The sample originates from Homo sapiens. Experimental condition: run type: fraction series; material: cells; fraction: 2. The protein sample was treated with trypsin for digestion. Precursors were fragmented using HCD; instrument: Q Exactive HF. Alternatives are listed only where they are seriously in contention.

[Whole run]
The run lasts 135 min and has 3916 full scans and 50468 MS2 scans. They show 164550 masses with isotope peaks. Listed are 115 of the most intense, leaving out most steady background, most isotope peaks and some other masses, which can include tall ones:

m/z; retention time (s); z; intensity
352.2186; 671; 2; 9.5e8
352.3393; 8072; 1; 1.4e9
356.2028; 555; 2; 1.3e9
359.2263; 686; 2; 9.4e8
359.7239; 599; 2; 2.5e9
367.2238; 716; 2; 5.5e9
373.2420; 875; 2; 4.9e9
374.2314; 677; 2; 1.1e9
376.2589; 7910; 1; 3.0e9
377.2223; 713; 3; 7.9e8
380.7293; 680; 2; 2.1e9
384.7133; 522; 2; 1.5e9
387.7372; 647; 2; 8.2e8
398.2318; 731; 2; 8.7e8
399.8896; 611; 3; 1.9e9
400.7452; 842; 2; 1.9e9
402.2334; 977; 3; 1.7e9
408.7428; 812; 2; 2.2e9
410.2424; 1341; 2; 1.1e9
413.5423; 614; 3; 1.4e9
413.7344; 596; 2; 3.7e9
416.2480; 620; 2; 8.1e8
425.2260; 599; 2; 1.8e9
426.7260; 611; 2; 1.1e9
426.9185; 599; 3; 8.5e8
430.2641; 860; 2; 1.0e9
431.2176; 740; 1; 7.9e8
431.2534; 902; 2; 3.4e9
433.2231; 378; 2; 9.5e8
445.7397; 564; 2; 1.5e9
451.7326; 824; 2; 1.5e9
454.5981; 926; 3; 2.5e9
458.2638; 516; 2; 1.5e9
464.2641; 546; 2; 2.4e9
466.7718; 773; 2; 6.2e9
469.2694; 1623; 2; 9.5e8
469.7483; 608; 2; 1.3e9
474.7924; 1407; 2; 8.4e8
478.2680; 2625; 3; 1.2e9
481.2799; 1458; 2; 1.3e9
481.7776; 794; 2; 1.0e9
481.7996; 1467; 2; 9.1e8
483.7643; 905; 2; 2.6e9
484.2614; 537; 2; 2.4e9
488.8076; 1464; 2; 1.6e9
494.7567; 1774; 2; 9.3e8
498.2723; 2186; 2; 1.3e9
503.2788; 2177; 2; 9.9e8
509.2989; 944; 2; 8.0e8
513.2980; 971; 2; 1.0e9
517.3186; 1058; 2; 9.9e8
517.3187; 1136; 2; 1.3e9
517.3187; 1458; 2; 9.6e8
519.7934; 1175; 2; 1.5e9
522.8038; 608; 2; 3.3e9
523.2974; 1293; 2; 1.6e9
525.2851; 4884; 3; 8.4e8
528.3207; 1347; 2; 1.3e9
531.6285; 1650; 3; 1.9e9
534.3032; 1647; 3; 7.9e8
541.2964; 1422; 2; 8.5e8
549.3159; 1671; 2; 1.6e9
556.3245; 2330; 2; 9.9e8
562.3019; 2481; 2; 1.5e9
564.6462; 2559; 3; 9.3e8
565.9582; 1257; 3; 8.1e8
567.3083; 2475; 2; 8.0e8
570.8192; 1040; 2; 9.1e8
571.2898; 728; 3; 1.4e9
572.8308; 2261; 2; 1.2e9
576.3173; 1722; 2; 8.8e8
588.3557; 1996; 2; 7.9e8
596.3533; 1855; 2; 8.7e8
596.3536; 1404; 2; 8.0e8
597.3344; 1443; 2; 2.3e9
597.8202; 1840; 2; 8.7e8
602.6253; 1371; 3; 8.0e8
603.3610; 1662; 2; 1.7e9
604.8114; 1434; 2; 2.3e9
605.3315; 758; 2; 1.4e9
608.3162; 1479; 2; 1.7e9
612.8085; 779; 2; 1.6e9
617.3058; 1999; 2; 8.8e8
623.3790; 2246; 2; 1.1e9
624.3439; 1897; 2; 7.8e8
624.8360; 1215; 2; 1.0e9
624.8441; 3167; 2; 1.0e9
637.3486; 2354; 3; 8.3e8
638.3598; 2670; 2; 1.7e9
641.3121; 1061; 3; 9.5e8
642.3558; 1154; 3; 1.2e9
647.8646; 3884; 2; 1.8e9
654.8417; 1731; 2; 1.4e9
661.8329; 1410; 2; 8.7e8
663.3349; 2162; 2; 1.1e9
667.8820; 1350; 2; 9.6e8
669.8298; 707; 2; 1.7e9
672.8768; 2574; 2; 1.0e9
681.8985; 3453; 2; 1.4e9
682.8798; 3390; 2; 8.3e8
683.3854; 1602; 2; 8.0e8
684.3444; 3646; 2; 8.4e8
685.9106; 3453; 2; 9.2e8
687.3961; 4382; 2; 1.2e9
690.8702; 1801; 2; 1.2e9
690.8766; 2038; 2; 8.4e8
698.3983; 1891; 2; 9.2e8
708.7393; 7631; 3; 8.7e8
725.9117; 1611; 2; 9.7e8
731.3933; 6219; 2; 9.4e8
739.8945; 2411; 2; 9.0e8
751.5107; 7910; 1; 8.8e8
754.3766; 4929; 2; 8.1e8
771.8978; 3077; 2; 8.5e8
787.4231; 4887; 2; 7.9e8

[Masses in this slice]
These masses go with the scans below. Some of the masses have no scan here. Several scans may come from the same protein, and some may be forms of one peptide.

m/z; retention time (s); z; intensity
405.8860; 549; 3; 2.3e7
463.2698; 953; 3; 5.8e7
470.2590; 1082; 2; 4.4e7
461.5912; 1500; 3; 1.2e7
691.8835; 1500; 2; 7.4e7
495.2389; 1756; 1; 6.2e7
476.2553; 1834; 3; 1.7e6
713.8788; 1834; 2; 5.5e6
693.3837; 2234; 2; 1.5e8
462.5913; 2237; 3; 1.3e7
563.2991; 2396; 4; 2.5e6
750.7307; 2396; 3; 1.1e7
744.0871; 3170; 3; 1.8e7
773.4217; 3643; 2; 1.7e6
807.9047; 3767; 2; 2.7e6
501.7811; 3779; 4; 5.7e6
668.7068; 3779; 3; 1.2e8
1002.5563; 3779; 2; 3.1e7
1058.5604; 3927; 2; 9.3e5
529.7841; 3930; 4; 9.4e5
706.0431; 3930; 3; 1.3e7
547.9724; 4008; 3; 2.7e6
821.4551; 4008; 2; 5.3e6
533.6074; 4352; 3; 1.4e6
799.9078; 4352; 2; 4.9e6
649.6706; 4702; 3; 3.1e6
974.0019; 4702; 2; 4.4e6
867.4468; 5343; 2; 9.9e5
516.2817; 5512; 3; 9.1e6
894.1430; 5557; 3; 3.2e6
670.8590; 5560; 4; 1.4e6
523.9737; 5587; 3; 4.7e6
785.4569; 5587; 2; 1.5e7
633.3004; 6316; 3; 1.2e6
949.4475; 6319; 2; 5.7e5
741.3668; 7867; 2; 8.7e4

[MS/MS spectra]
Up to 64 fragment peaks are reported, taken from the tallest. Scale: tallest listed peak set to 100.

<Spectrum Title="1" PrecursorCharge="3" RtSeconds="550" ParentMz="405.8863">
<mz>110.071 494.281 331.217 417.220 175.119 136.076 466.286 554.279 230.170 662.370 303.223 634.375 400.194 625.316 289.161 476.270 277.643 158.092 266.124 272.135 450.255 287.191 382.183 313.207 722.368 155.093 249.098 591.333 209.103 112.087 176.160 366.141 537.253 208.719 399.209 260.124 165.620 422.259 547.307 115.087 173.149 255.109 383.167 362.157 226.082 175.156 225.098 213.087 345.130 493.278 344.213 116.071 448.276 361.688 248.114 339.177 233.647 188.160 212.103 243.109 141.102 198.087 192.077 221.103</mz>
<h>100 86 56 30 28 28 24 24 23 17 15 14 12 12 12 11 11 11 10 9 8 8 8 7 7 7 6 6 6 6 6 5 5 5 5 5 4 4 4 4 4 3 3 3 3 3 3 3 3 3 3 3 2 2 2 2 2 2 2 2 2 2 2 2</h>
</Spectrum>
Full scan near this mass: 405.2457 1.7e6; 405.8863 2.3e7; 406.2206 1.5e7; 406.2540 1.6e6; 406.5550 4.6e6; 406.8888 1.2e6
Fragment matches: 175.119 y1 +R; 289.161 y2 +N; 417.220 y3 +Q; 554.279 y4 +H; 277.643 y4++; 625.316 y5 +A; 722.368 y6 +P; 361.688 y6++; 331.217 b1 +[TMT6plex]-T; 494.281 b2 +Y; 591.333 b3 +P; 662.370 b4 +A; 158.092 y1-NH3; 272.135 y2-NH3; 399.209 y3-H2O; 400.194 y3-NH3; 537.253 y4-NH3; 476.270 b2-H2O; 303.223 a1; 466.286 a2; 634.375 a4; 209.103 int. AH; 243.109 int. QN; 266.124 int. HQ; 110.071 immonium H; 112.087 immonium R-NH3; 136.076 immonium Y; 230.170 whole tag
Rank 1: [TMT6plex]-TYPAHQNR (99%)
From: WD repeat and FYVE domain-containing protein 1 (WDFY1, Q8IWB7)

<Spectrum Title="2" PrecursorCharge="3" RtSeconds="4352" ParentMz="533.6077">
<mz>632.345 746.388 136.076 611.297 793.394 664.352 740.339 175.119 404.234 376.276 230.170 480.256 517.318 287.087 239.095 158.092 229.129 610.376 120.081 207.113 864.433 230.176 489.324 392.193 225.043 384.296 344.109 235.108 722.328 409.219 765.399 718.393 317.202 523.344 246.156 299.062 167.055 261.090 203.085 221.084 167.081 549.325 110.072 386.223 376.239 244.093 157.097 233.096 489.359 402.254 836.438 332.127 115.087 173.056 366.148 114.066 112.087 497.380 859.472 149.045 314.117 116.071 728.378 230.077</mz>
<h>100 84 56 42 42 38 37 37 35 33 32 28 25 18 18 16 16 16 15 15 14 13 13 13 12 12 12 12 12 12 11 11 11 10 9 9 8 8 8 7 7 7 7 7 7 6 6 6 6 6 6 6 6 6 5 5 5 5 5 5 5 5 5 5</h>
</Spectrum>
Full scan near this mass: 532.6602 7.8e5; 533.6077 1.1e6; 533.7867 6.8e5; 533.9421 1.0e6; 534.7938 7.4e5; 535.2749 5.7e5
Fragment matches: 175.119 y1 +R; 246.156 y2 +A; 409.219 y3 +Y; 480.256 y4 +A; 611.297 y5 +M; 740.339 y6 +E; 317.202 b1 +[TMT6plex]-S; 404.234 b2 +S; 517.318 b3 +L; 632.345 b4 +D; 746.388 b5 +N; 859.472 b6 +I; 158.092 y1-NH3; 229.129 y2-NH3; 392.193 y3-NH3; 722.328 y6-H2O; 386.223 b2-H2O; 728.378 b5-H2O; 376.239 a2; 489.324 a3; 718.393 a5; 203.085 int. MA; 207.113 int. AY-CO; 230.077 int. DN; 233.096 int. EM-CO; 235.108 int. AY; 261.090 int. EM; 314.117 int. EMA-H2O; 332.127 int. EMA; 366.148 int. MAY; 112.087 immonium R-NH3; 136.076 immonium Y; 230.170 whole tag
Rank 1: [TMT6plex]-SSLDNIEMAYAR (99%)
From: Nuclear pore complex protein Nup93 (NUP93, Q8N1F7)

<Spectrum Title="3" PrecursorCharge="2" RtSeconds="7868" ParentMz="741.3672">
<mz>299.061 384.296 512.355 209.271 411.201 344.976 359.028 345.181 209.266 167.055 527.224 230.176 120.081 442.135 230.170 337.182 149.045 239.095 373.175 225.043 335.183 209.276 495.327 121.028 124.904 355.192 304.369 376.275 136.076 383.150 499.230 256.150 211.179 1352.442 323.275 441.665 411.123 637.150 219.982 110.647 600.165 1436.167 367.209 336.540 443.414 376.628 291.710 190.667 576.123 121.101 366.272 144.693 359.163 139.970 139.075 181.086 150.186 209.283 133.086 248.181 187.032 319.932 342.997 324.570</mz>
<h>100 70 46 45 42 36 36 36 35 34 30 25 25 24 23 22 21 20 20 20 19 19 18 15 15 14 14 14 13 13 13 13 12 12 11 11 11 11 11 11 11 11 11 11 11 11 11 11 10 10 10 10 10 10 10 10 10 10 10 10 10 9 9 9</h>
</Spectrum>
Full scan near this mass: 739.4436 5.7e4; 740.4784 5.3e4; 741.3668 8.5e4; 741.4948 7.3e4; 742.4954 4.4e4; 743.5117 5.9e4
Fragment matches: no ion series assigned
Rank 1: unassigned

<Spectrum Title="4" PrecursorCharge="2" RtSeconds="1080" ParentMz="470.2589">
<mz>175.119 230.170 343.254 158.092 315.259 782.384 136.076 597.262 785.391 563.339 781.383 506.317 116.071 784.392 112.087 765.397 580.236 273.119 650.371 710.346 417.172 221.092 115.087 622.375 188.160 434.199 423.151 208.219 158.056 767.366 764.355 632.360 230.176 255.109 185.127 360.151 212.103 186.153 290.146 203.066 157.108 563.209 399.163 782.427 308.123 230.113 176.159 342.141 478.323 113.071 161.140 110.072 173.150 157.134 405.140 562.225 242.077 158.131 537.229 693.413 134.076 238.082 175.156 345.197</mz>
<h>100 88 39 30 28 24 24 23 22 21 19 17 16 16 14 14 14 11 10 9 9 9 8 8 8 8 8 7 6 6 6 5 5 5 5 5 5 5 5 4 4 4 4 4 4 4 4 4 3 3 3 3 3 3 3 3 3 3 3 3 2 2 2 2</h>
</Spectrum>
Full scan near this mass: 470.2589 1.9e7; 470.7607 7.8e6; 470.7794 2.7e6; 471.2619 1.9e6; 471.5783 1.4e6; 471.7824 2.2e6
Fragment matches: no ion series assigned
Rank 1: no reliable match

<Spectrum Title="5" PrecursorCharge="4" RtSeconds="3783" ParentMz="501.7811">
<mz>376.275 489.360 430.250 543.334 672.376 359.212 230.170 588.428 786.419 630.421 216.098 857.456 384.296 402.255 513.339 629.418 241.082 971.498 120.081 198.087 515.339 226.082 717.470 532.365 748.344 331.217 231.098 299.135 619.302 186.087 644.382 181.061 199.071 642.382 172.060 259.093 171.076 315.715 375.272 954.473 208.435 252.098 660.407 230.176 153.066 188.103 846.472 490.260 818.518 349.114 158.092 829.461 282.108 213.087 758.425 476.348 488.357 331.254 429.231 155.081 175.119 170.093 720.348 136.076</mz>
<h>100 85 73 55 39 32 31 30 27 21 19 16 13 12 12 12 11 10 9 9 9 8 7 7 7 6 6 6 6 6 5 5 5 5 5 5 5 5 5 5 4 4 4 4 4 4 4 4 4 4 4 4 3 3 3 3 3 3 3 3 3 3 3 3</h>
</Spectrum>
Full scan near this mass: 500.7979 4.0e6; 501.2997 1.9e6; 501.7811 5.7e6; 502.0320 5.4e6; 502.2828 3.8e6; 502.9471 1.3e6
Fragment matches: 376.275 y1 +K[TMT6plex]; 489.360 y2 +L; 588.428 y3 +V; 717.470 y4 +E; 818.518 y5 +T; 359.212 b1 +[TMT6plex]-E; 430.250 b2 +A; 543.334 b3 +L; 672.376 b4 +E; 786.419 b5 +N; 857.456 b6 +A; 971.498 b7 +N; 954.473 b7-NH3; 331.217 a1; 402.255 a2; 515.339 a3; 644.382 a4; 758.425 a5; 829.461 a6; 158.092 int. NA-CO; 186.087 int. NA; 188.103 int. NT-CO; 198.087 int. NT-H2O; 213.087 int. TE-H2O; 216.098 int. NT; 231.098 int. TE; 230.170 whole tag
Rank 1: [TMT6plex]-EALENANTNTEVLK[TMT6plex] (99%)
From: Charged multivesicular body protein 4b (CHMP4B, Q9H444)

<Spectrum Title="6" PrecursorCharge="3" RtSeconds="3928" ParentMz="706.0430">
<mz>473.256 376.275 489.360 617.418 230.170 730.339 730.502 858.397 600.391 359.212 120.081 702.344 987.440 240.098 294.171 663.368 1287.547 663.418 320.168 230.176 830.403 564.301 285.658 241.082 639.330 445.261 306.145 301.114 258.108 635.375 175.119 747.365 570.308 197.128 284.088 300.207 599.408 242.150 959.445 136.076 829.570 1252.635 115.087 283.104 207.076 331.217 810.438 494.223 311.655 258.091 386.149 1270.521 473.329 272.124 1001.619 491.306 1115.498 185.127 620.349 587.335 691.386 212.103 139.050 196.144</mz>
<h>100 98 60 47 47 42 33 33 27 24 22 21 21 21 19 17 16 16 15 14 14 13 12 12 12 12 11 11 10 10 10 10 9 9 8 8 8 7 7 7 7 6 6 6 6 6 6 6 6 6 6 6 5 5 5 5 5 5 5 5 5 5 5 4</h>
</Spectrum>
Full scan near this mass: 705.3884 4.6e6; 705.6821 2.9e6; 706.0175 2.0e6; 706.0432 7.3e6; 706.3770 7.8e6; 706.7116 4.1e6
Fragment matches: 376.275 y1 +K[TMT6plex]; 489.360 y2 +I; 617.418 y3 +Q; 730.502 y4 +I; 829.570 y5 +V; 1001.619 y7 +GD; 359.212 b1 +[TMT6plex]-E; 473.256 b2 +N; 570.308 b3 +P; 730.339 b4 +C[Carbamidomethyl]; 858.397 b5 +Q; 987.440 b6 +E; 1115.498 b7 +Q; 1287.547 b9 +GD; 599.408 y3-H2O; 600.391 y3-NH3; 1270.521 b9-NH3; 331.217 a1; 445.261 a2; 702.344 a4; 830.403 a5; 959.445 a6; 212.103 int. NP; 240.098 int. QE-H2O; 242.150 int. IQ; 258.091 int. PC[Carbamidomethyl]; 258.108 int. QE; 272.124 int. GDV; 301.114 int. QGD; 386.149 int. PC[Carbamidomethyl]Q; 230.170 whole tag
Rank 1: [TMT6plex]-ENPC[Carbamidomethyl]QEQGDVIQIK[TMT6plex] (99%)
From: Negative elongation factor A (NELFA, Q9H3P2)

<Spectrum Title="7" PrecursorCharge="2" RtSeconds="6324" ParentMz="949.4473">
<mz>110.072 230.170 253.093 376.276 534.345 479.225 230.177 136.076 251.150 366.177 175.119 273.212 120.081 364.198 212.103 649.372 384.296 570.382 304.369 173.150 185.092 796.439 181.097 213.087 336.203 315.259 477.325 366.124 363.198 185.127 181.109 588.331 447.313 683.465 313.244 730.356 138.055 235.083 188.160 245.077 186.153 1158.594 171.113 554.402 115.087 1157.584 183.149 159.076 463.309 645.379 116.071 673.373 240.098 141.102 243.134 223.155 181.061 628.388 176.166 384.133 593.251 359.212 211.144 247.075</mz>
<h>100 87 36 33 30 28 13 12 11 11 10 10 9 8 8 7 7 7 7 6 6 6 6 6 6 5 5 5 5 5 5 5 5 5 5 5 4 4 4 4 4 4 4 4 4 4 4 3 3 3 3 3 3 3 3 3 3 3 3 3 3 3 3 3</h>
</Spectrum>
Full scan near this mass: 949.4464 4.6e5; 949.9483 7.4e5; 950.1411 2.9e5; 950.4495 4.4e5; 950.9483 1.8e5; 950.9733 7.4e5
Fragment matches: 376.276 y1 +K[TMT6plex]; 477.325 y2 +T; 534.345 y3 +G; 649.372 y4 +D; 796.439 y5 +F; 364.198 b3 +[Acetyl]-ALH; 479.225 b4 +D; 336.203 a3; 366.177 int. LHD; 384.133 int. HDM; 110.072 immonium H; 120.081 immonium F; 230.170 whole tag
Rank 1: [Acetyl]-ALHDMEDFTFDGTK[TMT6plex] (99%)
From: Sulfotransferase 1C4 (SULT1C4, O75897)

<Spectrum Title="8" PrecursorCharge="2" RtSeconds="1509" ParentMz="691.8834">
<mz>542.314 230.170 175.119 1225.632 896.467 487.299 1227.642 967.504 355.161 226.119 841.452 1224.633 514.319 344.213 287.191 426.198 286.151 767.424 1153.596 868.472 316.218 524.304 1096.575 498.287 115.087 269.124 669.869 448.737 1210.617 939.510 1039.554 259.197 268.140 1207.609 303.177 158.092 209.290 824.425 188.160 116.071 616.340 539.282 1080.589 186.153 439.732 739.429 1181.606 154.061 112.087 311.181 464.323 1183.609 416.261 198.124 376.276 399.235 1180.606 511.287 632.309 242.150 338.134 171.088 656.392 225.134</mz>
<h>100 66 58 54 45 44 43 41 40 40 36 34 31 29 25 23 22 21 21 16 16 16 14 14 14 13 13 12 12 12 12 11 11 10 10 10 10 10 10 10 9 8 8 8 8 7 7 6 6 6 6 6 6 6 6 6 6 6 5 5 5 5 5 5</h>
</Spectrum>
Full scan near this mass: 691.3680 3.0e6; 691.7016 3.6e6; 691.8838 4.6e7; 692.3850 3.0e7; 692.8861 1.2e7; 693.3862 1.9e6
Fragment matches: 175.119 y1 +R; 303.177 y2 +Q; 416.261 y3 +I; 487.299 y4 +A; 616.340 y5 +E; 841.452 y7 +PQ; 1039.554 y9 +PT; 1096.575 y10 +G; 287.191 b1 +[TMT6plex]-G; 344.213 b2 +G; 542.314 b4 +PT; 767.424 b6 +PQ; 896.467 b7 +E; 967.504 b8 +A; 1080.589 b9 +I; 158.092 y1-NH3; 286.151 y2-NH3; 399.235 y3-NH3; 824.425 y7-NH3; 524.304 b4-H2O; 259.197 a1; 316.218 a2; 514.319 a4; 739.429 a6; 868.472 a7; 939.510 a8; 198.124 int. PQ-CO; 226.119 int. PQ; 242.150 int. IQ; 355.161 int. PQE; 426.198 int. PQEA; 539.282 int. PQEAI; 112.087 immonium R-NH3; 230.170 whole tag
Rank 1: [TMT6plex]-GGPTPQEAIQR (99%)
From: Charged multivesicular body protein 4b (CHMP4B, Q9H444)

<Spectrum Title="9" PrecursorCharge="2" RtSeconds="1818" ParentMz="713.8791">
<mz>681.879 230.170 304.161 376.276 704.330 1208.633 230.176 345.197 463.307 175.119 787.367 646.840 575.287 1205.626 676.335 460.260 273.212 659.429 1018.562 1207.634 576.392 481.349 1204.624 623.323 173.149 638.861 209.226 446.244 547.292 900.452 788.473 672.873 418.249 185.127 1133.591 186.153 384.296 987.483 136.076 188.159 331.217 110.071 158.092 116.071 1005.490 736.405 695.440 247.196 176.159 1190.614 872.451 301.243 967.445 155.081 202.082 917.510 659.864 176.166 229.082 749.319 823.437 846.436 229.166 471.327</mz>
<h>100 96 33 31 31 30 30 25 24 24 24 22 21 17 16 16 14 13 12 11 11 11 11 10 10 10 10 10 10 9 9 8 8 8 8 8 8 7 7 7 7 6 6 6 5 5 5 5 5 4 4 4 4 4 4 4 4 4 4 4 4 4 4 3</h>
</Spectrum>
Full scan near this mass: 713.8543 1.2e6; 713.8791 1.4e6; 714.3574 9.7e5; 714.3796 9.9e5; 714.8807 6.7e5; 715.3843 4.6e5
Fragment matches: 376.276 y1 +K[TMT6plex]; 463.307 y2 +S; 576.392 y3 +L; 345.197 b1 +[TMT6plex]-D; 446.244 b2 +T; 575.287 b3 +E; 704.330 b4 +E; 659.429 y4-CH4SO; 788.473 y5-CH4SO; 917.510 y6-CH4SO; 1018.562 y7-CH4SO; 787.367 b5-CH4SO; 900.452 b6-CH4SO; 987.483 b7-CH4SO; 418.249 a2; 547.292 a3; 676.335 a4; 681.879 precursor-CH4SO++; 230.170 whole tag
Rank 1: [TMT6plex]-DTEEM[Oxidation]LSK[TMT6plex] (99%)
From: Charged multivesicular body protein 4b (CHMP4B, Q9H444)
Another precursor seems to contribute: [TMT6plex]-TEYLSNADER [z=2] - 175.119 y1; 304.161 y2; 460.260 b2; 623.323 b3; 736.405 b4; 823.437 b5; 967.445 y8

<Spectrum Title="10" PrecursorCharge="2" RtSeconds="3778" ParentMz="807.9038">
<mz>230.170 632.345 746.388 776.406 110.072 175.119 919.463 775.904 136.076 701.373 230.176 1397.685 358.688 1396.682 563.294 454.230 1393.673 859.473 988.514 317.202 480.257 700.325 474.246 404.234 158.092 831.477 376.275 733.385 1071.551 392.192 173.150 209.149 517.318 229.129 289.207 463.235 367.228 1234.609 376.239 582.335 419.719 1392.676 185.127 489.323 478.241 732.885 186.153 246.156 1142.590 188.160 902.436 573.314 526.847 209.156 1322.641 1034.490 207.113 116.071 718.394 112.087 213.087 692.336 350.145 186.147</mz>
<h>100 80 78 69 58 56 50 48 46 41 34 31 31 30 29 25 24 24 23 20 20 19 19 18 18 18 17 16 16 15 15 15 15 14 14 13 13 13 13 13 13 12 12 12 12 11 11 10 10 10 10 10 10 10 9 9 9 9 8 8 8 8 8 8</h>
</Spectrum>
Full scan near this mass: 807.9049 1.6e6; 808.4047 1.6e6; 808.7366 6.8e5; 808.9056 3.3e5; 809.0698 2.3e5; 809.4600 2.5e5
Against scan 2, this peptide measures about 15.99 Da heavier. The peaks in common include scan 2's b2, b3, b4, b5, b6, y1, y2 and y4.
Fragment matches: 175.119 y1 +R; 246.156 y2 +A; 480.257 y4 +AY; 317.202 b1 +[TMT6plex]-S; 404.234 b2 +S; 517.318 b3 +L; 632.345 b4 +D; 746.388 b5 +N; 859.473 b6 +I; 988.514 b7 +E; 158.092 y1-NH3; 229.129 y2-NH3; 392.192 y3-NH3; 463.235 y4-NH3; 563.294 y5-CH4SO; 692.336 y6-CH4SO; 919.463 y8-CH4SO; 1034.490 y9-CH4SO; 1234.609 y11-CH4SO; 1071.551 b8-CH4SO; 1142.590 b9-CH4SO; 289.207 a1; 376.239 a2; 489.323 a3; 718.394 a5; 831.477 a6; 775.904 precursor-CH4SO++; 112.087 immonium R-NH3; 136.076 immonium Y; 230.170 whole tag; 776.406 precursor-CH4SO++ M+1
Rank 1: [TMT6plex]-SSLDNIEM[Oxidation]AYAR (99%)
From: Nuclear pore complex protein Nup93 (NUP93, Q8N1F7)

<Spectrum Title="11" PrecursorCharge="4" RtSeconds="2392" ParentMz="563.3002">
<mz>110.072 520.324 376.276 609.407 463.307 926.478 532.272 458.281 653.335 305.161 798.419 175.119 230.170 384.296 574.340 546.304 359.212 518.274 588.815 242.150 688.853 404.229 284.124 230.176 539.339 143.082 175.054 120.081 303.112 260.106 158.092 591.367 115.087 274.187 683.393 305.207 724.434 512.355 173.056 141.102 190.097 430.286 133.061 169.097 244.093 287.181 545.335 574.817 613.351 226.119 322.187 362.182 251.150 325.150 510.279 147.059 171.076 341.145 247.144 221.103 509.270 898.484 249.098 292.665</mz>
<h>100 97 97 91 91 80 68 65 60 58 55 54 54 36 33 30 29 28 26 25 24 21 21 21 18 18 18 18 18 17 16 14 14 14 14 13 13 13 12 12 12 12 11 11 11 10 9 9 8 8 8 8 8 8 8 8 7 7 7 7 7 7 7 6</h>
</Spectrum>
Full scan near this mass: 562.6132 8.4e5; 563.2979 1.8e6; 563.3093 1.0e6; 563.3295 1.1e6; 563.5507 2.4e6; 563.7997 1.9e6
Fragment matches: 376.276 y1 +K[TMT6plex]; 463.307 y2 +S; 591.367 y3 +Q; 359.212 b1 +[TMT6plex]-E; 458.281 b2 +V; 683.393 b4 +PQ; 798.419 b5 +D; 926.478 b6 +Q; 532.272 b7++ +H; 588.815 b8++ +L; 653.335 b9++ +E; 688.853 b10++ +A; 574.340 y3-NH3; 287.181 y3-H2O++; 430.286 a2; 898.484 a6; 141.102 int. AP-CO; 169.097 int. AP; 226.119 int. PQ; 244.093 int. QD; 251.150 int. HL; 284.124 int. PAD; 341.145 int. PQD; 110.072 immonium H; 230.170 whole tag
Rank 1: [TMT6plex]-EVPQDQHLEAPADQSK[TMT6plex] (99%)
From: Small ribosomal subunit protein mS23 (MRPS23, Q9Y3D9)

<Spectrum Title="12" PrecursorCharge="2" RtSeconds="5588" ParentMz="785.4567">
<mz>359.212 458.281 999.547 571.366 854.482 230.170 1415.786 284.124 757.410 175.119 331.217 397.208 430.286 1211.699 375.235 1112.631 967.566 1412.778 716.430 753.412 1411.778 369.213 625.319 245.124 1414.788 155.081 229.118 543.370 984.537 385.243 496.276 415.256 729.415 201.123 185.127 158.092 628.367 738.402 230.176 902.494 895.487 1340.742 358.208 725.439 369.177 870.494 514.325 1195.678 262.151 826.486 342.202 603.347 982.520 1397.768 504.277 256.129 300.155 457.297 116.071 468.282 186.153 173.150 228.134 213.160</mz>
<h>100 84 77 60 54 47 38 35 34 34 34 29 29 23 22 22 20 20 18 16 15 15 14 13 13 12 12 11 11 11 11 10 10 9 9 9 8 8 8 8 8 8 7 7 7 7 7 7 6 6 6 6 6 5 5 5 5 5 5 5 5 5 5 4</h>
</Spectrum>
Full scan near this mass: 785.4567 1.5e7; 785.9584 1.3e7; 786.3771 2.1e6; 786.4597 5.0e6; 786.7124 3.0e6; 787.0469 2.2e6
Fragment matches: 175.119 y1 +R; 262.151 y2 +S; 375.235 y3 +I; 504.277 y4 +E; 603.347 y5 +V; 716.430 y6 +I; 902.494 y8 +GE; 999.547 y9 +P; 1112.631 y10 +L; 1211.699 y11 +V; 359.212 b1 +[TMT6plex]-E; 458.281 b2 +V; 571.366 b3 +L; 725.439 b5 +PG; 854.482 b6 +E; 967.566 b7 +I; 1195.678 b9 +VE; 158.092 y1-NH3; 245.124 y2-NH3; 358.208 y3-NH3; 982.520 y9-NH3; 331.217 a1; 430.286 a2; 543.370 a3; 826.486 a6; 155.081 int. PG; 201.123 int. IS; 213.160 int. VL; 229.118 int. VE; 284.124 int. PGE; 300.155 int. GEI; 342.202 int. EIV; 397.208 int. LPGE; 496.276 int. PGEIV; 625.319 int. PGEIVE; 230.170 whole tag
Rank 1: [TMT6plex]-EVLPGEIVEISR (99%)
From: Amidophosphoribosyltransferase (PPAT, Q06203)

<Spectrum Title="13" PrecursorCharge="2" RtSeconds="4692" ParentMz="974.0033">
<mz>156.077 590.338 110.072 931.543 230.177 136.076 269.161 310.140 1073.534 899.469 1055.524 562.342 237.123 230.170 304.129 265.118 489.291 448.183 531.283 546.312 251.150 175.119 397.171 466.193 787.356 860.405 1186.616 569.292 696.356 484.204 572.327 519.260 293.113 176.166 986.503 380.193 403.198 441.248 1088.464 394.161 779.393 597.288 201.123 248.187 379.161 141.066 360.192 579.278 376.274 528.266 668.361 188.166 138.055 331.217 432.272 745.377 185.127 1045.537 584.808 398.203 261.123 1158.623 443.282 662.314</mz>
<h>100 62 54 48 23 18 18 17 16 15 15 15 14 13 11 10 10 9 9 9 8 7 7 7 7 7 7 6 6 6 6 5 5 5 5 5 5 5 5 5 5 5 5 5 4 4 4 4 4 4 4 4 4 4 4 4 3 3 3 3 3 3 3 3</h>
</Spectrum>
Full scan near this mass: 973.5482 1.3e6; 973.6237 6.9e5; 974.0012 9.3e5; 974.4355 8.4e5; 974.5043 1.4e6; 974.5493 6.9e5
Fragment matches: 156.077 y1 +H; 269.161 y2 +L; 398.203 y3 +E; 662.314 y5 +TY; 331.217 b1 +[TMT6plex]-T; 432.272 b2 +T; 489.291 b3 +G; 590.338 b4 +T; 899.469 b7 +PPD; 986.503 b8 +S; 1073.534 b9 +S; 1186.616 b10 +L; 251.150 y2-H2O; 380.193 y3-H2O; 572.327 b4-H2O; 1055.524 b9-H2O; 562.342 a4; 1045.537 a9; 1158.623 a10; 201.123 int. SL; 237.123 int. TY-CO; 265.118 int. TY; 293.113 int. YE; 310.140 int. PPD; 394.161 int. TYE; 397.171 int. PPDS; 484.204 int. PPDSS; 597.288 int. PPDSSL; 110.072 immonium H; 136.076 immonium Y; 230.170 whole tag
Rank 1: [TMT6plex]-TTGTPPDSSLVTYELH (99%)
From: Dynactin subunit 2 (DCTN2, Q13561)

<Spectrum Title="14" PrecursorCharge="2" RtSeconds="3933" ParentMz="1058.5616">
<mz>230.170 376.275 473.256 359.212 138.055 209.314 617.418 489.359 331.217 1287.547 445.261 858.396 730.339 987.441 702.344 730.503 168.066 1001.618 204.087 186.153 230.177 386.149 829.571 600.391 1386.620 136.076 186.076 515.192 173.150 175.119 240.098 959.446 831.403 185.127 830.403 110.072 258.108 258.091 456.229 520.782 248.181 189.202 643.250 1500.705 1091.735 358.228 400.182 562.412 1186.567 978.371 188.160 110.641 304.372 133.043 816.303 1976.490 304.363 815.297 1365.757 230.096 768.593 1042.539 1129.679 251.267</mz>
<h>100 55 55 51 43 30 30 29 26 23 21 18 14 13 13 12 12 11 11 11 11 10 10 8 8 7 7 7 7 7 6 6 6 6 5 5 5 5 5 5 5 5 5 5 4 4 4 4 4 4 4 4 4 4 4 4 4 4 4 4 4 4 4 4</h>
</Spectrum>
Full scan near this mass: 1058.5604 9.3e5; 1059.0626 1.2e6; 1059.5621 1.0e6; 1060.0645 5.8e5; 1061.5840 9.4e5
Same neutral mass as scan 6, at another charge and at about the same time. The peaks in common include that scan's b6, b9, y1, y2, y3, y4, y5 and y7.
Fragment matches: 376.275 y1 +K[TMT6plex]; 489.359 y2 +I; 617.418 y3 +Q; 730.503 y4 +I; 829.571 y5 +V; 1001.618 y7 +GD; 1129.679 y8 +Q; 359.212 b1 +[TMT6plex]-E; 473.256 b2 +N; 730.339 b4 +PC[Carbamidomethyl]; 858.396 b5 +Q; 987.441 b6 +E; 1287.547 b9 +QGD; 1386.620 b10 +V; 600.391 y3-NH3; 456.229 b2-NH3; 331.217 a1; 445.261 a2; 702.344 a4; 830.403 a5; 959.446 a6; 230.096 int. PC[Carbamidomethyl]-CO; 240.098 int. QE-H2O; 258.091 int. PC[Carbamidomethyl]; 258.108 int. QE; 386.149 int. PC[Carbamidomethyl]Q; 400.182 int. QGDV; 515.192 int. PC[Carbamidomethyl]QE; 643.250 int. PC[Carbamidomethyl]QEQ; 133.043 immonium C(cam); 230.170 whole tag
Rank 1: [TMT6plex]-ENPC[Carbamidomethyl]QEQGDVIQIK[TMT6plex] (99%)
From: Negative elongation factor A (NELFA, Q9H3P2)

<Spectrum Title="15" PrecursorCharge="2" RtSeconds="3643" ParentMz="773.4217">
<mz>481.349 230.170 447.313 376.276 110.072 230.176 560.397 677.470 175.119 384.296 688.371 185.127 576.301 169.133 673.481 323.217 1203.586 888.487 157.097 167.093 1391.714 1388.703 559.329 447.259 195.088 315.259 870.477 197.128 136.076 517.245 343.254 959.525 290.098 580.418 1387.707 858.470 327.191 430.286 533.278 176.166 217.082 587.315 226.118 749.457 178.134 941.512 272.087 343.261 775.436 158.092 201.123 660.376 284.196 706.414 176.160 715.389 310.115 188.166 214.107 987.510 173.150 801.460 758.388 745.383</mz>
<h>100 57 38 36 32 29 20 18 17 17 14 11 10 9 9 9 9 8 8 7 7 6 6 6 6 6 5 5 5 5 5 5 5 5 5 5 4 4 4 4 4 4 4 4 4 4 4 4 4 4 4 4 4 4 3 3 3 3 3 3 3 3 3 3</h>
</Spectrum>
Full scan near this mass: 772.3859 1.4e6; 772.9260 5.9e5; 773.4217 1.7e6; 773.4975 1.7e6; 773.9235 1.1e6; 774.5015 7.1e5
Fragment matches: 175.119 y1 +R; 587.315 y5; 745.383 y7 +SA; 858.470 y8 +I; 987.510 y9 +E; 1203.586 y11 +SE; 343.254 b1 +[TMT6plex]-L; 430.286 b2 +S; 559.329 b3 +E; 688.371 b4 +E; 801.460 b5 +I; 888.487 b6 +S; 959.525 b7 +A; 158.092 y1-NH3; 870.477 b6-H2O; 941.512 b7-H2O; 315.259 a1; 660.376 a4; 230.170 whole tag
Rank 1: [TMT6plex]-LSEEISAPVSER (99%)
From: Transmembrane protein 35B (TMEM35B, Q8NCS4)

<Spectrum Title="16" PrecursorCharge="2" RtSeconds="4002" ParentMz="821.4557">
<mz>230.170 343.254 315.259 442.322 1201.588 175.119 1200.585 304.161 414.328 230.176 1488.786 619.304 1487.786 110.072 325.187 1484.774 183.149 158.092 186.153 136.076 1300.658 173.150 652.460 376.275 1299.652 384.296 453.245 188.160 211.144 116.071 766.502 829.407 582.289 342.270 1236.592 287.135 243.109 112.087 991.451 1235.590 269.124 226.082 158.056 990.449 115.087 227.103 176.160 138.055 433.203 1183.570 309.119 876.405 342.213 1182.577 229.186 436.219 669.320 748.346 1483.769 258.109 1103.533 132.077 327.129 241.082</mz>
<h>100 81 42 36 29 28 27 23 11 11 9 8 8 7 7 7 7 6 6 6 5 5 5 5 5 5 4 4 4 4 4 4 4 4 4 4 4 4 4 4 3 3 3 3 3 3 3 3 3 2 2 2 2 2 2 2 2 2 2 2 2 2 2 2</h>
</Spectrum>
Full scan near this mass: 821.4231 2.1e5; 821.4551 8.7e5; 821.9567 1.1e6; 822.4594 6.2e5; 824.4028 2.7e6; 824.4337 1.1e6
Fragment matches: 175.119 y1 +R; 304.161 y2 +E; 433.203 y3 +E; 619.304 y5 +SV; 748.346 y6 +E; 876.405 y7 +Q; 990.449 y8 +N; 1103.533 y9 +L; 1200.585 y10 +P; 1299.652 y11 +V; 343.254 b1 +[TMT6plex]-L; 442.322 b2 +V; 652.460 b4 +PL; 766.502 b5 +N; 158.092 y1-NH3; 287.135 y2-NH3; 1182.577 y10-H2O; 315.259 a1; 414.328 a2; 183.149 int. PL-CO; 211.144 int. PL; 243.109 int. NQ; 258.109 int. QE; 325.187 int. PLN; 453.245 int. PLNQ; 582.289 int. PLNQE; 669.320 int. PLNQES; 112.087 immonium R-NH3; 230.170 whole tag; 991.451 y8 M+1; 1201.588 y10 M+1; 1300.658 y11 M+1
Rank 1: [TMT6plex]-LVPLNQESVEER (99%)
From: Nuclear pore complex protein Nup93 (NUP93, Q8N1F7)

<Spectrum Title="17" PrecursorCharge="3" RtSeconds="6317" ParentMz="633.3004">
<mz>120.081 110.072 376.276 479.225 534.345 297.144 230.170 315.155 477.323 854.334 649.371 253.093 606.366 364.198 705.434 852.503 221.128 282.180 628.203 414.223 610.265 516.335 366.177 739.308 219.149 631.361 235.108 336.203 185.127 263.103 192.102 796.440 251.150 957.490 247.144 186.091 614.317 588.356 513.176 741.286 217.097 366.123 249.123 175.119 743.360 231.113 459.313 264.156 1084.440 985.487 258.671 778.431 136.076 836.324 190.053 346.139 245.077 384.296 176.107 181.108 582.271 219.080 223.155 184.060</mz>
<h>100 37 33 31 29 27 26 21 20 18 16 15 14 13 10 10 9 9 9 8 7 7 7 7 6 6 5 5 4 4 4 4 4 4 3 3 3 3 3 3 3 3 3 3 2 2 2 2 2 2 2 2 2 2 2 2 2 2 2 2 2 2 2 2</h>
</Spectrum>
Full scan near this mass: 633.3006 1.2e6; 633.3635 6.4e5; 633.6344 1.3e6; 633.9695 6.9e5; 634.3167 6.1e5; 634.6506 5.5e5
Same neutral mass as scan 7, at another charge and at about the same time. Recurring here: scan 7's b3, b4, y1, y2, y3, y4 and y5.
Fragment matches: 376.276 y1 +K[TMT6plex]; 477.323 y2 +T; 534.345 y3 +G; 649.371 y4 +D; 796.440 y5 +F; 364.198 b3 +[Acetyl]-ALH; 479.225 b4 +D; 610.265 b5 +M; 739.308 b6 +E; 854.334 b7 +D; 459.313 y2-H2O; 516.335 y3-H2O; 258.671 y3-H2O++; 631.361 y4-H2O; 778.431 y5-H2O; 231.113 b4-H2O++; 836.324 b7-H2O; 1084.440 b9-H2O; 336.203 a3; 582.271 a5; 221.128 int. FT-CO; 223.155 int. LH-CO; 235.108 int. DF-CO; 245.077 int. ED; 249.123 int. FT; 251.150 int. LH; 253.093 int. HD; 263.103 int. DF; 366.177 int. LHD; 513.176 int. HDME; 110.072 immonium H; 120.081 immonium F; 230.170 whole tag
Rank 1: [Acetyl]-ALHDMEDFTFDGTK[TMT6plex] (99%)
From: Sulfotransferase 1C4 (SULT1C4, O75897)

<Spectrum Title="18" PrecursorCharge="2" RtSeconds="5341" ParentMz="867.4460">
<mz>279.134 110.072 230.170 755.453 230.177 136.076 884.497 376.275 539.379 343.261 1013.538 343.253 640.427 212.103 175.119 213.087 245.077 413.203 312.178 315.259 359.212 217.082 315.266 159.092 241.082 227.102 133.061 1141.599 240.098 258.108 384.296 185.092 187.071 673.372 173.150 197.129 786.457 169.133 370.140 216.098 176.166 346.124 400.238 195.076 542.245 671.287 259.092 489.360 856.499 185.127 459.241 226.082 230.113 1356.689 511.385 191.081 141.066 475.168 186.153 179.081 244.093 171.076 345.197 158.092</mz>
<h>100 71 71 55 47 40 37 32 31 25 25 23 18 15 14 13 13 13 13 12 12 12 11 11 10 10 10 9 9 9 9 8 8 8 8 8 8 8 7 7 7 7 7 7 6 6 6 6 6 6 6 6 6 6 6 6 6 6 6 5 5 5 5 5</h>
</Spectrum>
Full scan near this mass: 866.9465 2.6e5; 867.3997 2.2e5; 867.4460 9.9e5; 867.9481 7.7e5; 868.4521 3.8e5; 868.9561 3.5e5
Fragment matches: 279.134 y2 +PY; 343.253 b1 +[TMT6plex]-I; 539.379 b3 +PV; 640.427 b4 +T; 755.453 b5 +D; 884.497 b6 +E; 1013.538 b7 +E; 1141.599 b8 +Q; 1356.689 b10 +TN; 315.259 a1; 511.385 a3; 856.499 a6; 346.124 int. TDE; 413.203 int. PVTD; 475.168 int. TDEE; 542.245 int. PVTDE; 671.287 int. PVTDEE; 136.076 immonium Y; 230.170 whole tag
Rank 1: [TMT6plex]-IPVTDEEQTNVPY (99%)
From: Thioredoxin reductase 1, cytoplasmic (TXNRD1, Q16881)

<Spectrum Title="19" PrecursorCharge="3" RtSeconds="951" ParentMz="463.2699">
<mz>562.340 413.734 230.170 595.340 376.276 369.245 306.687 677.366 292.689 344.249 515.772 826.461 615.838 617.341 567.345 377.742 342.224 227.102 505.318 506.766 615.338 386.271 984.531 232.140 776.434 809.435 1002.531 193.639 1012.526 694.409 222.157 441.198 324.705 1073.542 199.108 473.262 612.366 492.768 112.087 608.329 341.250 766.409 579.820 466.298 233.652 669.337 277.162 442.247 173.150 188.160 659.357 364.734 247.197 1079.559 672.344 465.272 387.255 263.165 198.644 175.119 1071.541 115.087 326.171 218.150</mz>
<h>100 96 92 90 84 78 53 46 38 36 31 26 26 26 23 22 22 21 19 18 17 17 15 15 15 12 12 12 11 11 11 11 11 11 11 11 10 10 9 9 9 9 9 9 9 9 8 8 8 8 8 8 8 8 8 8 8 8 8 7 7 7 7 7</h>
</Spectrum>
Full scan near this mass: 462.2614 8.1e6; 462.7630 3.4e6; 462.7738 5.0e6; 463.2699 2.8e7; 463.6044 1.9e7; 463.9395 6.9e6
Fragment matches: 376.276 y1 +K[TMT6plex]; 505.318 y2 +E; 562.340 y3 +G; 677.366 y4 +D; 776.434 y5 +V; 1002.531 y7 +PE; 386.271 b1 +[TMT6plex]-R; 193.639 b1++; 612.366 b3 +PE; 306.687 b3++; 826.461 b5 +VD; 413.734 b5++; 442.247 b6++ +G; 1012.526 b7 +E; 506.766 b7++; 659.357 y4-H2O; 492.768 y7-H2O++; 466.298 b2-NH3; 233.652 b2-NH3++; 595.340 b3-NH3; 694.409 b4-NH3; 809.435 b5-NH3; 984.531 a7; 199.108 int. PE-CO; 227.102 int. PE; 326.171 int. PEV; 441.198 int. PEVD; 112.087 immonium R-NH3; 230.170 whole tag
Rank 1: [TMT6plex]-RPEVDGEK[TMT6plex] (99%)
From: Small ribosomal subunit protein bS1m (MRPS28, Q9Y2Q9)

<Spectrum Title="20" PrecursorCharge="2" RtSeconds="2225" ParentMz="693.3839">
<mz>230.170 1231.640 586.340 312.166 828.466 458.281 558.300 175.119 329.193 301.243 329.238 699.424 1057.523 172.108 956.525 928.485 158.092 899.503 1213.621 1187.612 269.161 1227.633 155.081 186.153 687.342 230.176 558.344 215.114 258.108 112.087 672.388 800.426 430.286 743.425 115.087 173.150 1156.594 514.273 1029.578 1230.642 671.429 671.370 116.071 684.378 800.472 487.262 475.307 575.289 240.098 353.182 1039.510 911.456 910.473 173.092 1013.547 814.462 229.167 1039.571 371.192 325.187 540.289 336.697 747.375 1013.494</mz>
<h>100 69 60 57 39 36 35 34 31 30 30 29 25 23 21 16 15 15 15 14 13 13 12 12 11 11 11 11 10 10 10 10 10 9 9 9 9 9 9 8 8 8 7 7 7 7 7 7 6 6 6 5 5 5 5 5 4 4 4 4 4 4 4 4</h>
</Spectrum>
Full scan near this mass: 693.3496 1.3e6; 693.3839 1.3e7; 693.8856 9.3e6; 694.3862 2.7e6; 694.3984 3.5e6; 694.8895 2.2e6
Fragment matches: 175.119 y1 +R; 329.193 y3 +PG; 487.262 y5 +GT; 558.300 y6 +A; 687.342 y7 +E; 800.426 y8 +I; 928.485 y9 +Q; 1057.523 y10 +E; 329.238 b1 +[TMT6plex]-V; 458.281 b2 +E; 586.340 b3 +Q; 699.424 b4 +I; 828.466 b5 +E; 899.503 b6 +A; 956.525 b7 +G; 158.092 y1-NH3; 215.114 y2-NH3; 312.166 y3-NH3; 540.289 y6-H2O; 910.473 y9-H2O; 911.456 y9-NH3; 1039.510 y10-H2O; 1039.571 b8-H2O; 301.243 a1; 430.286 a2; 558.344 a3; 671.429 a4; 800.472 a5; 684.378 precursor-H2O++; 155.081 int. PG; 240.098 int. EQ-H2O; 258.108 int. EQ; 353.182 int. EQI-H2O; 371.192 int. EQI; 112.087 immonium R-NH3; 230.170 whole tag
Rank 1: [TMT6plex]-VEQIEAGTPGR (99%)
From: Thioredoxin reductase 1, cytoplasmic (TXNRD1, Q16881)

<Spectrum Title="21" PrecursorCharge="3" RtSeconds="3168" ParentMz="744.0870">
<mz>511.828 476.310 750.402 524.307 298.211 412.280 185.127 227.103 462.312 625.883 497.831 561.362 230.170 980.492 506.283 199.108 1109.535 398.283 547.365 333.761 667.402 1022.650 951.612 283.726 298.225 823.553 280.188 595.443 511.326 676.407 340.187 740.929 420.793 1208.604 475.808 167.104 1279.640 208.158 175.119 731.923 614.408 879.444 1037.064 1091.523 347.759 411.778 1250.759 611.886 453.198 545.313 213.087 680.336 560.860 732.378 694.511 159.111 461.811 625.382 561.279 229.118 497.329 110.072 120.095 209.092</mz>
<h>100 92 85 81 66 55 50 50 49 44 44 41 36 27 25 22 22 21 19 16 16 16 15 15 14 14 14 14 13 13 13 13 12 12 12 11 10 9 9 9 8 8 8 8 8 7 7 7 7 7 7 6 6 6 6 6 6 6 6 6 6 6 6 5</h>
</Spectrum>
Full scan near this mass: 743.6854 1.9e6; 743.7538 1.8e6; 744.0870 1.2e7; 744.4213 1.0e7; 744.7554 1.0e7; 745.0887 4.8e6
Fragment matches: no ion series assigned
Rank 1: no confident match

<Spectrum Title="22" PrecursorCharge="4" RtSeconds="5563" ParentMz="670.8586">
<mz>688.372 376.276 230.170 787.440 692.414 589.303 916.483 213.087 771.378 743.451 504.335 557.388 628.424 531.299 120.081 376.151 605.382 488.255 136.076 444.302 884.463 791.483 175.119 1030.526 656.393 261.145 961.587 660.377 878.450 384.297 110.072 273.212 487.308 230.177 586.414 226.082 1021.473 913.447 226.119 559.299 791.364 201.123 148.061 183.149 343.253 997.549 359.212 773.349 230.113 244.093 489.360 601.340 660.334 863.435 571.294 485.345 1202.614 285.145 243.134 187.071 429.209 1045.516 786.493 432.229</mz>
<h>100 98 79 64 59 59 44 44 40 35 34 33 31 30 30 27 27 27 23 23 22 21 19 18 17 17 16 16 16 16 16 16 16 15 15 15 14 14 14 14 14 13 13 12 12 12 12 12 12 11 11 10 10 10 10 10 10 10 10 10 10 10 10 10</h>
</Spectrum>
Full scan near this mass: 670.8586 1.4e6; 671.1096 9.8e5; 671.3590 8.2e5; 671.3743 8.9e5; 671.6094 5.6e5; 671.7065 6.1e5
Fragment matches: 376.276 y1 +K[TMT6plex]; 504.335 y2 +Q; 605.382 y3 +T; 692.414 y4 +S; 791.483 y5 +V; 961.587 y7 +GL; 359.212 b1 +[TMT6plex]-E; 488.255 b2 +E; 589.303 b3 +T; 688.372 b4 +V; 787.440 b5 +V; 916.483 b6 +E; 1030.526 b7 +N; 1202.614 b9 +AT; 487.308 y2-NH3; 571.294 b3-H2O; 660.377 a4; 201.123 int. TV; 213.087 int. PD; 226.082 int. EN-H2O; 230.113 int. TQ; 244.093 int. EN; 376.151 int. PDY; 136.076 immonium Y; 230.170 whole tag
Rank 1: [TMT6plex]-EETVVENATPDYAAGLVSTQK[TMT6plex] (99%)
From: Negative elongation factor A (NELFA, Q9H3P2)

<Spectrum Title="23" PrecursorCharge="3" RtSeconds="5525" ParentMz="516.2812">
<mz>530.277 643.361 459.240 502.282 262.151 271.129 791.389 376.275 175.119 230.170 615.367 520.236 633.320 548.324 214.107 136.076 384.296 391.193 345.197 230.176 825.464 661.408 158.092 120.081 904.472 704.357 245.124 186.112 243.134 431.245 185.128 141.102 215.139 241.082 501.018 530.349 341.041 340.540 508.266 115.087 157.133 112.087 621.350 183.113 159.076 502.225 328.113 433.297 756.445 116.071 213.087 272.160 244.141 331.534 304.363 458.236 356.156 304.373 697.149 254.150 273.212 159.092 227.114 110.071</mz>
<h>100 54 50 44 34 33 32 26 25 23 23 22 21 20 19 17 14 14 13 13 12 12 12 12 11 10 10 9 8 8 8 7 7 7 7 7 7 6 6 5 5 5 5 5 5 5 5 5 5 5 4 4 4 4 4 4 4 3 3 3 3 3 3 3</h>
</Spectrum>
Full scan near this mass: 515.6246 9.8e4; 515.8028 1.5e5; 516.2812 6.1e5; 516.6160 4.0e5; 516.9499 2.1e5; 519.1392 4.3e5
Fragment matches: 175.119 y1 +R; 262.151 y2 +S; 391.193 y3 +E; 520.236 y4 +E; 633.320 y5 +I; 704.357 y6 +A; 791.389 y7 +S; 904.472 y8 +L; 345.197 b1 +[TMT6plex]-D; 459.240 b2 +N; 530.277 b3 +A; 643.361 b4 +L; 756.445 b5 +L; 158.092 y1-NH3; 244.141 y2-H2O; 245.124 y2-NH3; 502.225 y4-H2O; 825.464 b6-H2O; 431.245 a2; 502.282 a3; 615.367 a4; 157.133 int. AL-CO; 159.076 int. SA; 185.128 int. AL; 215.139 int. IE-CO; 243.134 int. IE; 254.150 int. LSA-H2O; 272.160 int. LSA; 112.087 immonium R-NH3; 230.170 whole tag
Rank 1: [TMT6plex]-DNALLSAIEESR (99%)
From: Nuclear pore complex protein Nup93 (NUP93, Q8N1F7)

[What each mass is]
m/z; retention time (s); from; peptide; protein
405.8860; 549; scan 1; [TMT6plex]-TYPAHQNR; WDFY1
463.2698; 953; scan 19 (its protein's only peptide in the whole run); [TMT6plex]-RPEVDGEK[TMT6plex]; MRPS28 (rests on one peptide)
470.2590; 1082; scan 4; unlabelled; -
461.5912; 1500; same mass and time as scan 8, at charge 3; [TMT6plex]-GGPTPQEAIQR; CHMP4B
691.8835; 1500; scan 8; [TMT6plex]-GGPTPQEAIQR; CHMP4B
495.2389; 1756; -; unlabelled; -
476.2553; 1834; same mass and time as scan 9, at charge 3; [TMT6plex]-DTEEM[Oxidation]LSK[TMT6plex]; CHMP4B
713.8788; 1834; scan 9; [TMT6plex]-DTEEM[Oxidation]LSK[TMT6plex]; CHMP4B
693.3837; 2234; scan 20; [TMT6plex]-VEQIEAGTPGR; TXNRD1
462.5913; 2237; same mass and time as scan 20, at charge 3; [TMT6plex]-VEQIEAGTPGR; TXNRD1
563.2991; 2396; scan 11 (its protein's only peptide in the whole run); [TMT6plex]-EVPQDQHLEAPADQSK[TMT6plex]; MRPS23 (rests on one peptide)
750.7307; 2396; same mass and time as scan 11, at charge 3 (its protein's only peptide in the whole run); [TMT6plex]-EVPQDQHLEAPADQSK[TMT6plex]; MRPS23 (rests on one peptide)
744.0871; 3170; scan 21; unlabelled; -
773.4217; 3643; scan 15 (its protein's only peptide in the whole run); [TMT6plex]-LSEEISAPVSER; TMEM35B (rests on one peptide)
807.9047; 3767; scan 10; [TMT6plex]-SSLDNIEM[Oxidation]AYAR; NUP93
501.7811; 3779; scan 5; [TMT6plex]-EALENANTNTEVLK[TMT6plex]; CHMP4B
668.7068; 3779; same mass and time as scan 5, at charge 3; [TMT6plex]-EALENANTNTEVLK[TMT6plex]; CHMP4B
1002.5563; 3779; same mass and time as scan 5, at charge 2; [TMT6plex]-EALENANTNTEVLK[TMT6plex]; CHMP4B
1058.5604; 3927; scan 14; [TMT6plex]-ENPC[Carbamidomethyl]QEQGDVIQIK[TMT6plex]; NELFA
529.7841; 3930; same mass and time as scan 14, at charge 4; [TMT6plex]-ENPC[Carbamidomethyl]QEQGDVIQIK[TMT6plex]; NELFA
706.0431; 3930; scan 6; [TMT6plex]-ENPC[Carbamidomethyl]QEQGDVIQIK[TMT6plex]; NELFA
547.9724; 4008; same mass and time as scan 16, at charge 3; [TMT6plex]-LVPLNQESVEER; NUP93
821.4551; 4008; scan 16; [TMT6plex]-LVPLNQESVEER; NUP93
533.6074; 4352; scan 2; [TMT6plex]-SSLDNIEMAYAR; NUP93
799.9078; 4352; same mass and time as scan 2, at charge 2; [TMT6plex]-SSLDNIEMAYAR; NUP93
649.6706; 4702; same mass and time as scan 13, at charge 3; [TMT6plex]-TTGTPPDSSLVTYELH; DCTN2
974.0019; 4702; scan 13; [TMT6plex]-TTGTPPDSSLVTYELH; DCTN2
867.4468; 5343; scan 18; [TMT6plex]-IPVTDEEQTNVPY; TXNRD1
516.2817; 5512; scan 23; [TMT6plex]-DNALLSAIEESR; NUP93
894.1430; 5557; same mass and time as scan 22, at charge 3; [TMT6plex]-EETVVENATPDYAAGLVSTQK[TMT6plex]; NELFA
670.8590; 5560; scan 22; [TMT6plex]-EETVVENATPDYAAGLVSTQK[TMT6plex]; NELFA
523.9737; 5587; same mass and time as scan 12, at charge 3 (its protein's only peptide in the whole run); [TMT6plex]-EVLPGEIVEISR; PPAT (rests on one peptide)
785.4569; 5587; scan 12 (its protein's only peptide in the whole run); [TMT6plex]-EVLPGEIVEISR; PPAT (rests on one peptide)
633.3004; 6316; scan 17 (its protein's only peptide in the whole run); [Acetyl]-ALHDMEDFTFDGTK[TMT6plex]; SULT1C4 (rests on one peptide)
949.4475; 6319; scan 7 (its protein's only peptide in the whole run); [Acetyl]-ALHDMEDFTFDGTK[TMT6plex]; SULT1C4 (rests on one peptide)
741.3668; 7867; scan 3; unlabelled; -

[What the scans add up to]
- Scans 2, 10, 16 and 23: 3 peptides of Nuclear pore complex protein Nup93 (NUP93, Q8N1F7). These scans cover residues 107-118, 176-187 and 719-730 of its 819 residues.
- Scans 5, 8 and 9: 3 peptides of Charged multivesicular body protein 4b (CHMP4B, Q9H444). These scans cover residues 18-28, 31-38 and 94-107 of its 224 residues.
- Scans 6, 14 and 22: 2 peptides of Negative elongation factor A (NELFA, Q9H3P2). These scans cover residues 289-309 and 468-481 of its 528 residues.
- Scans 18 and 20: 2 peptides of Thioredoxin reductase 1, cytoplasmic (TXNRD1, Q16881). These scans cover residues 406-416 and 466-478 of its 649 residues.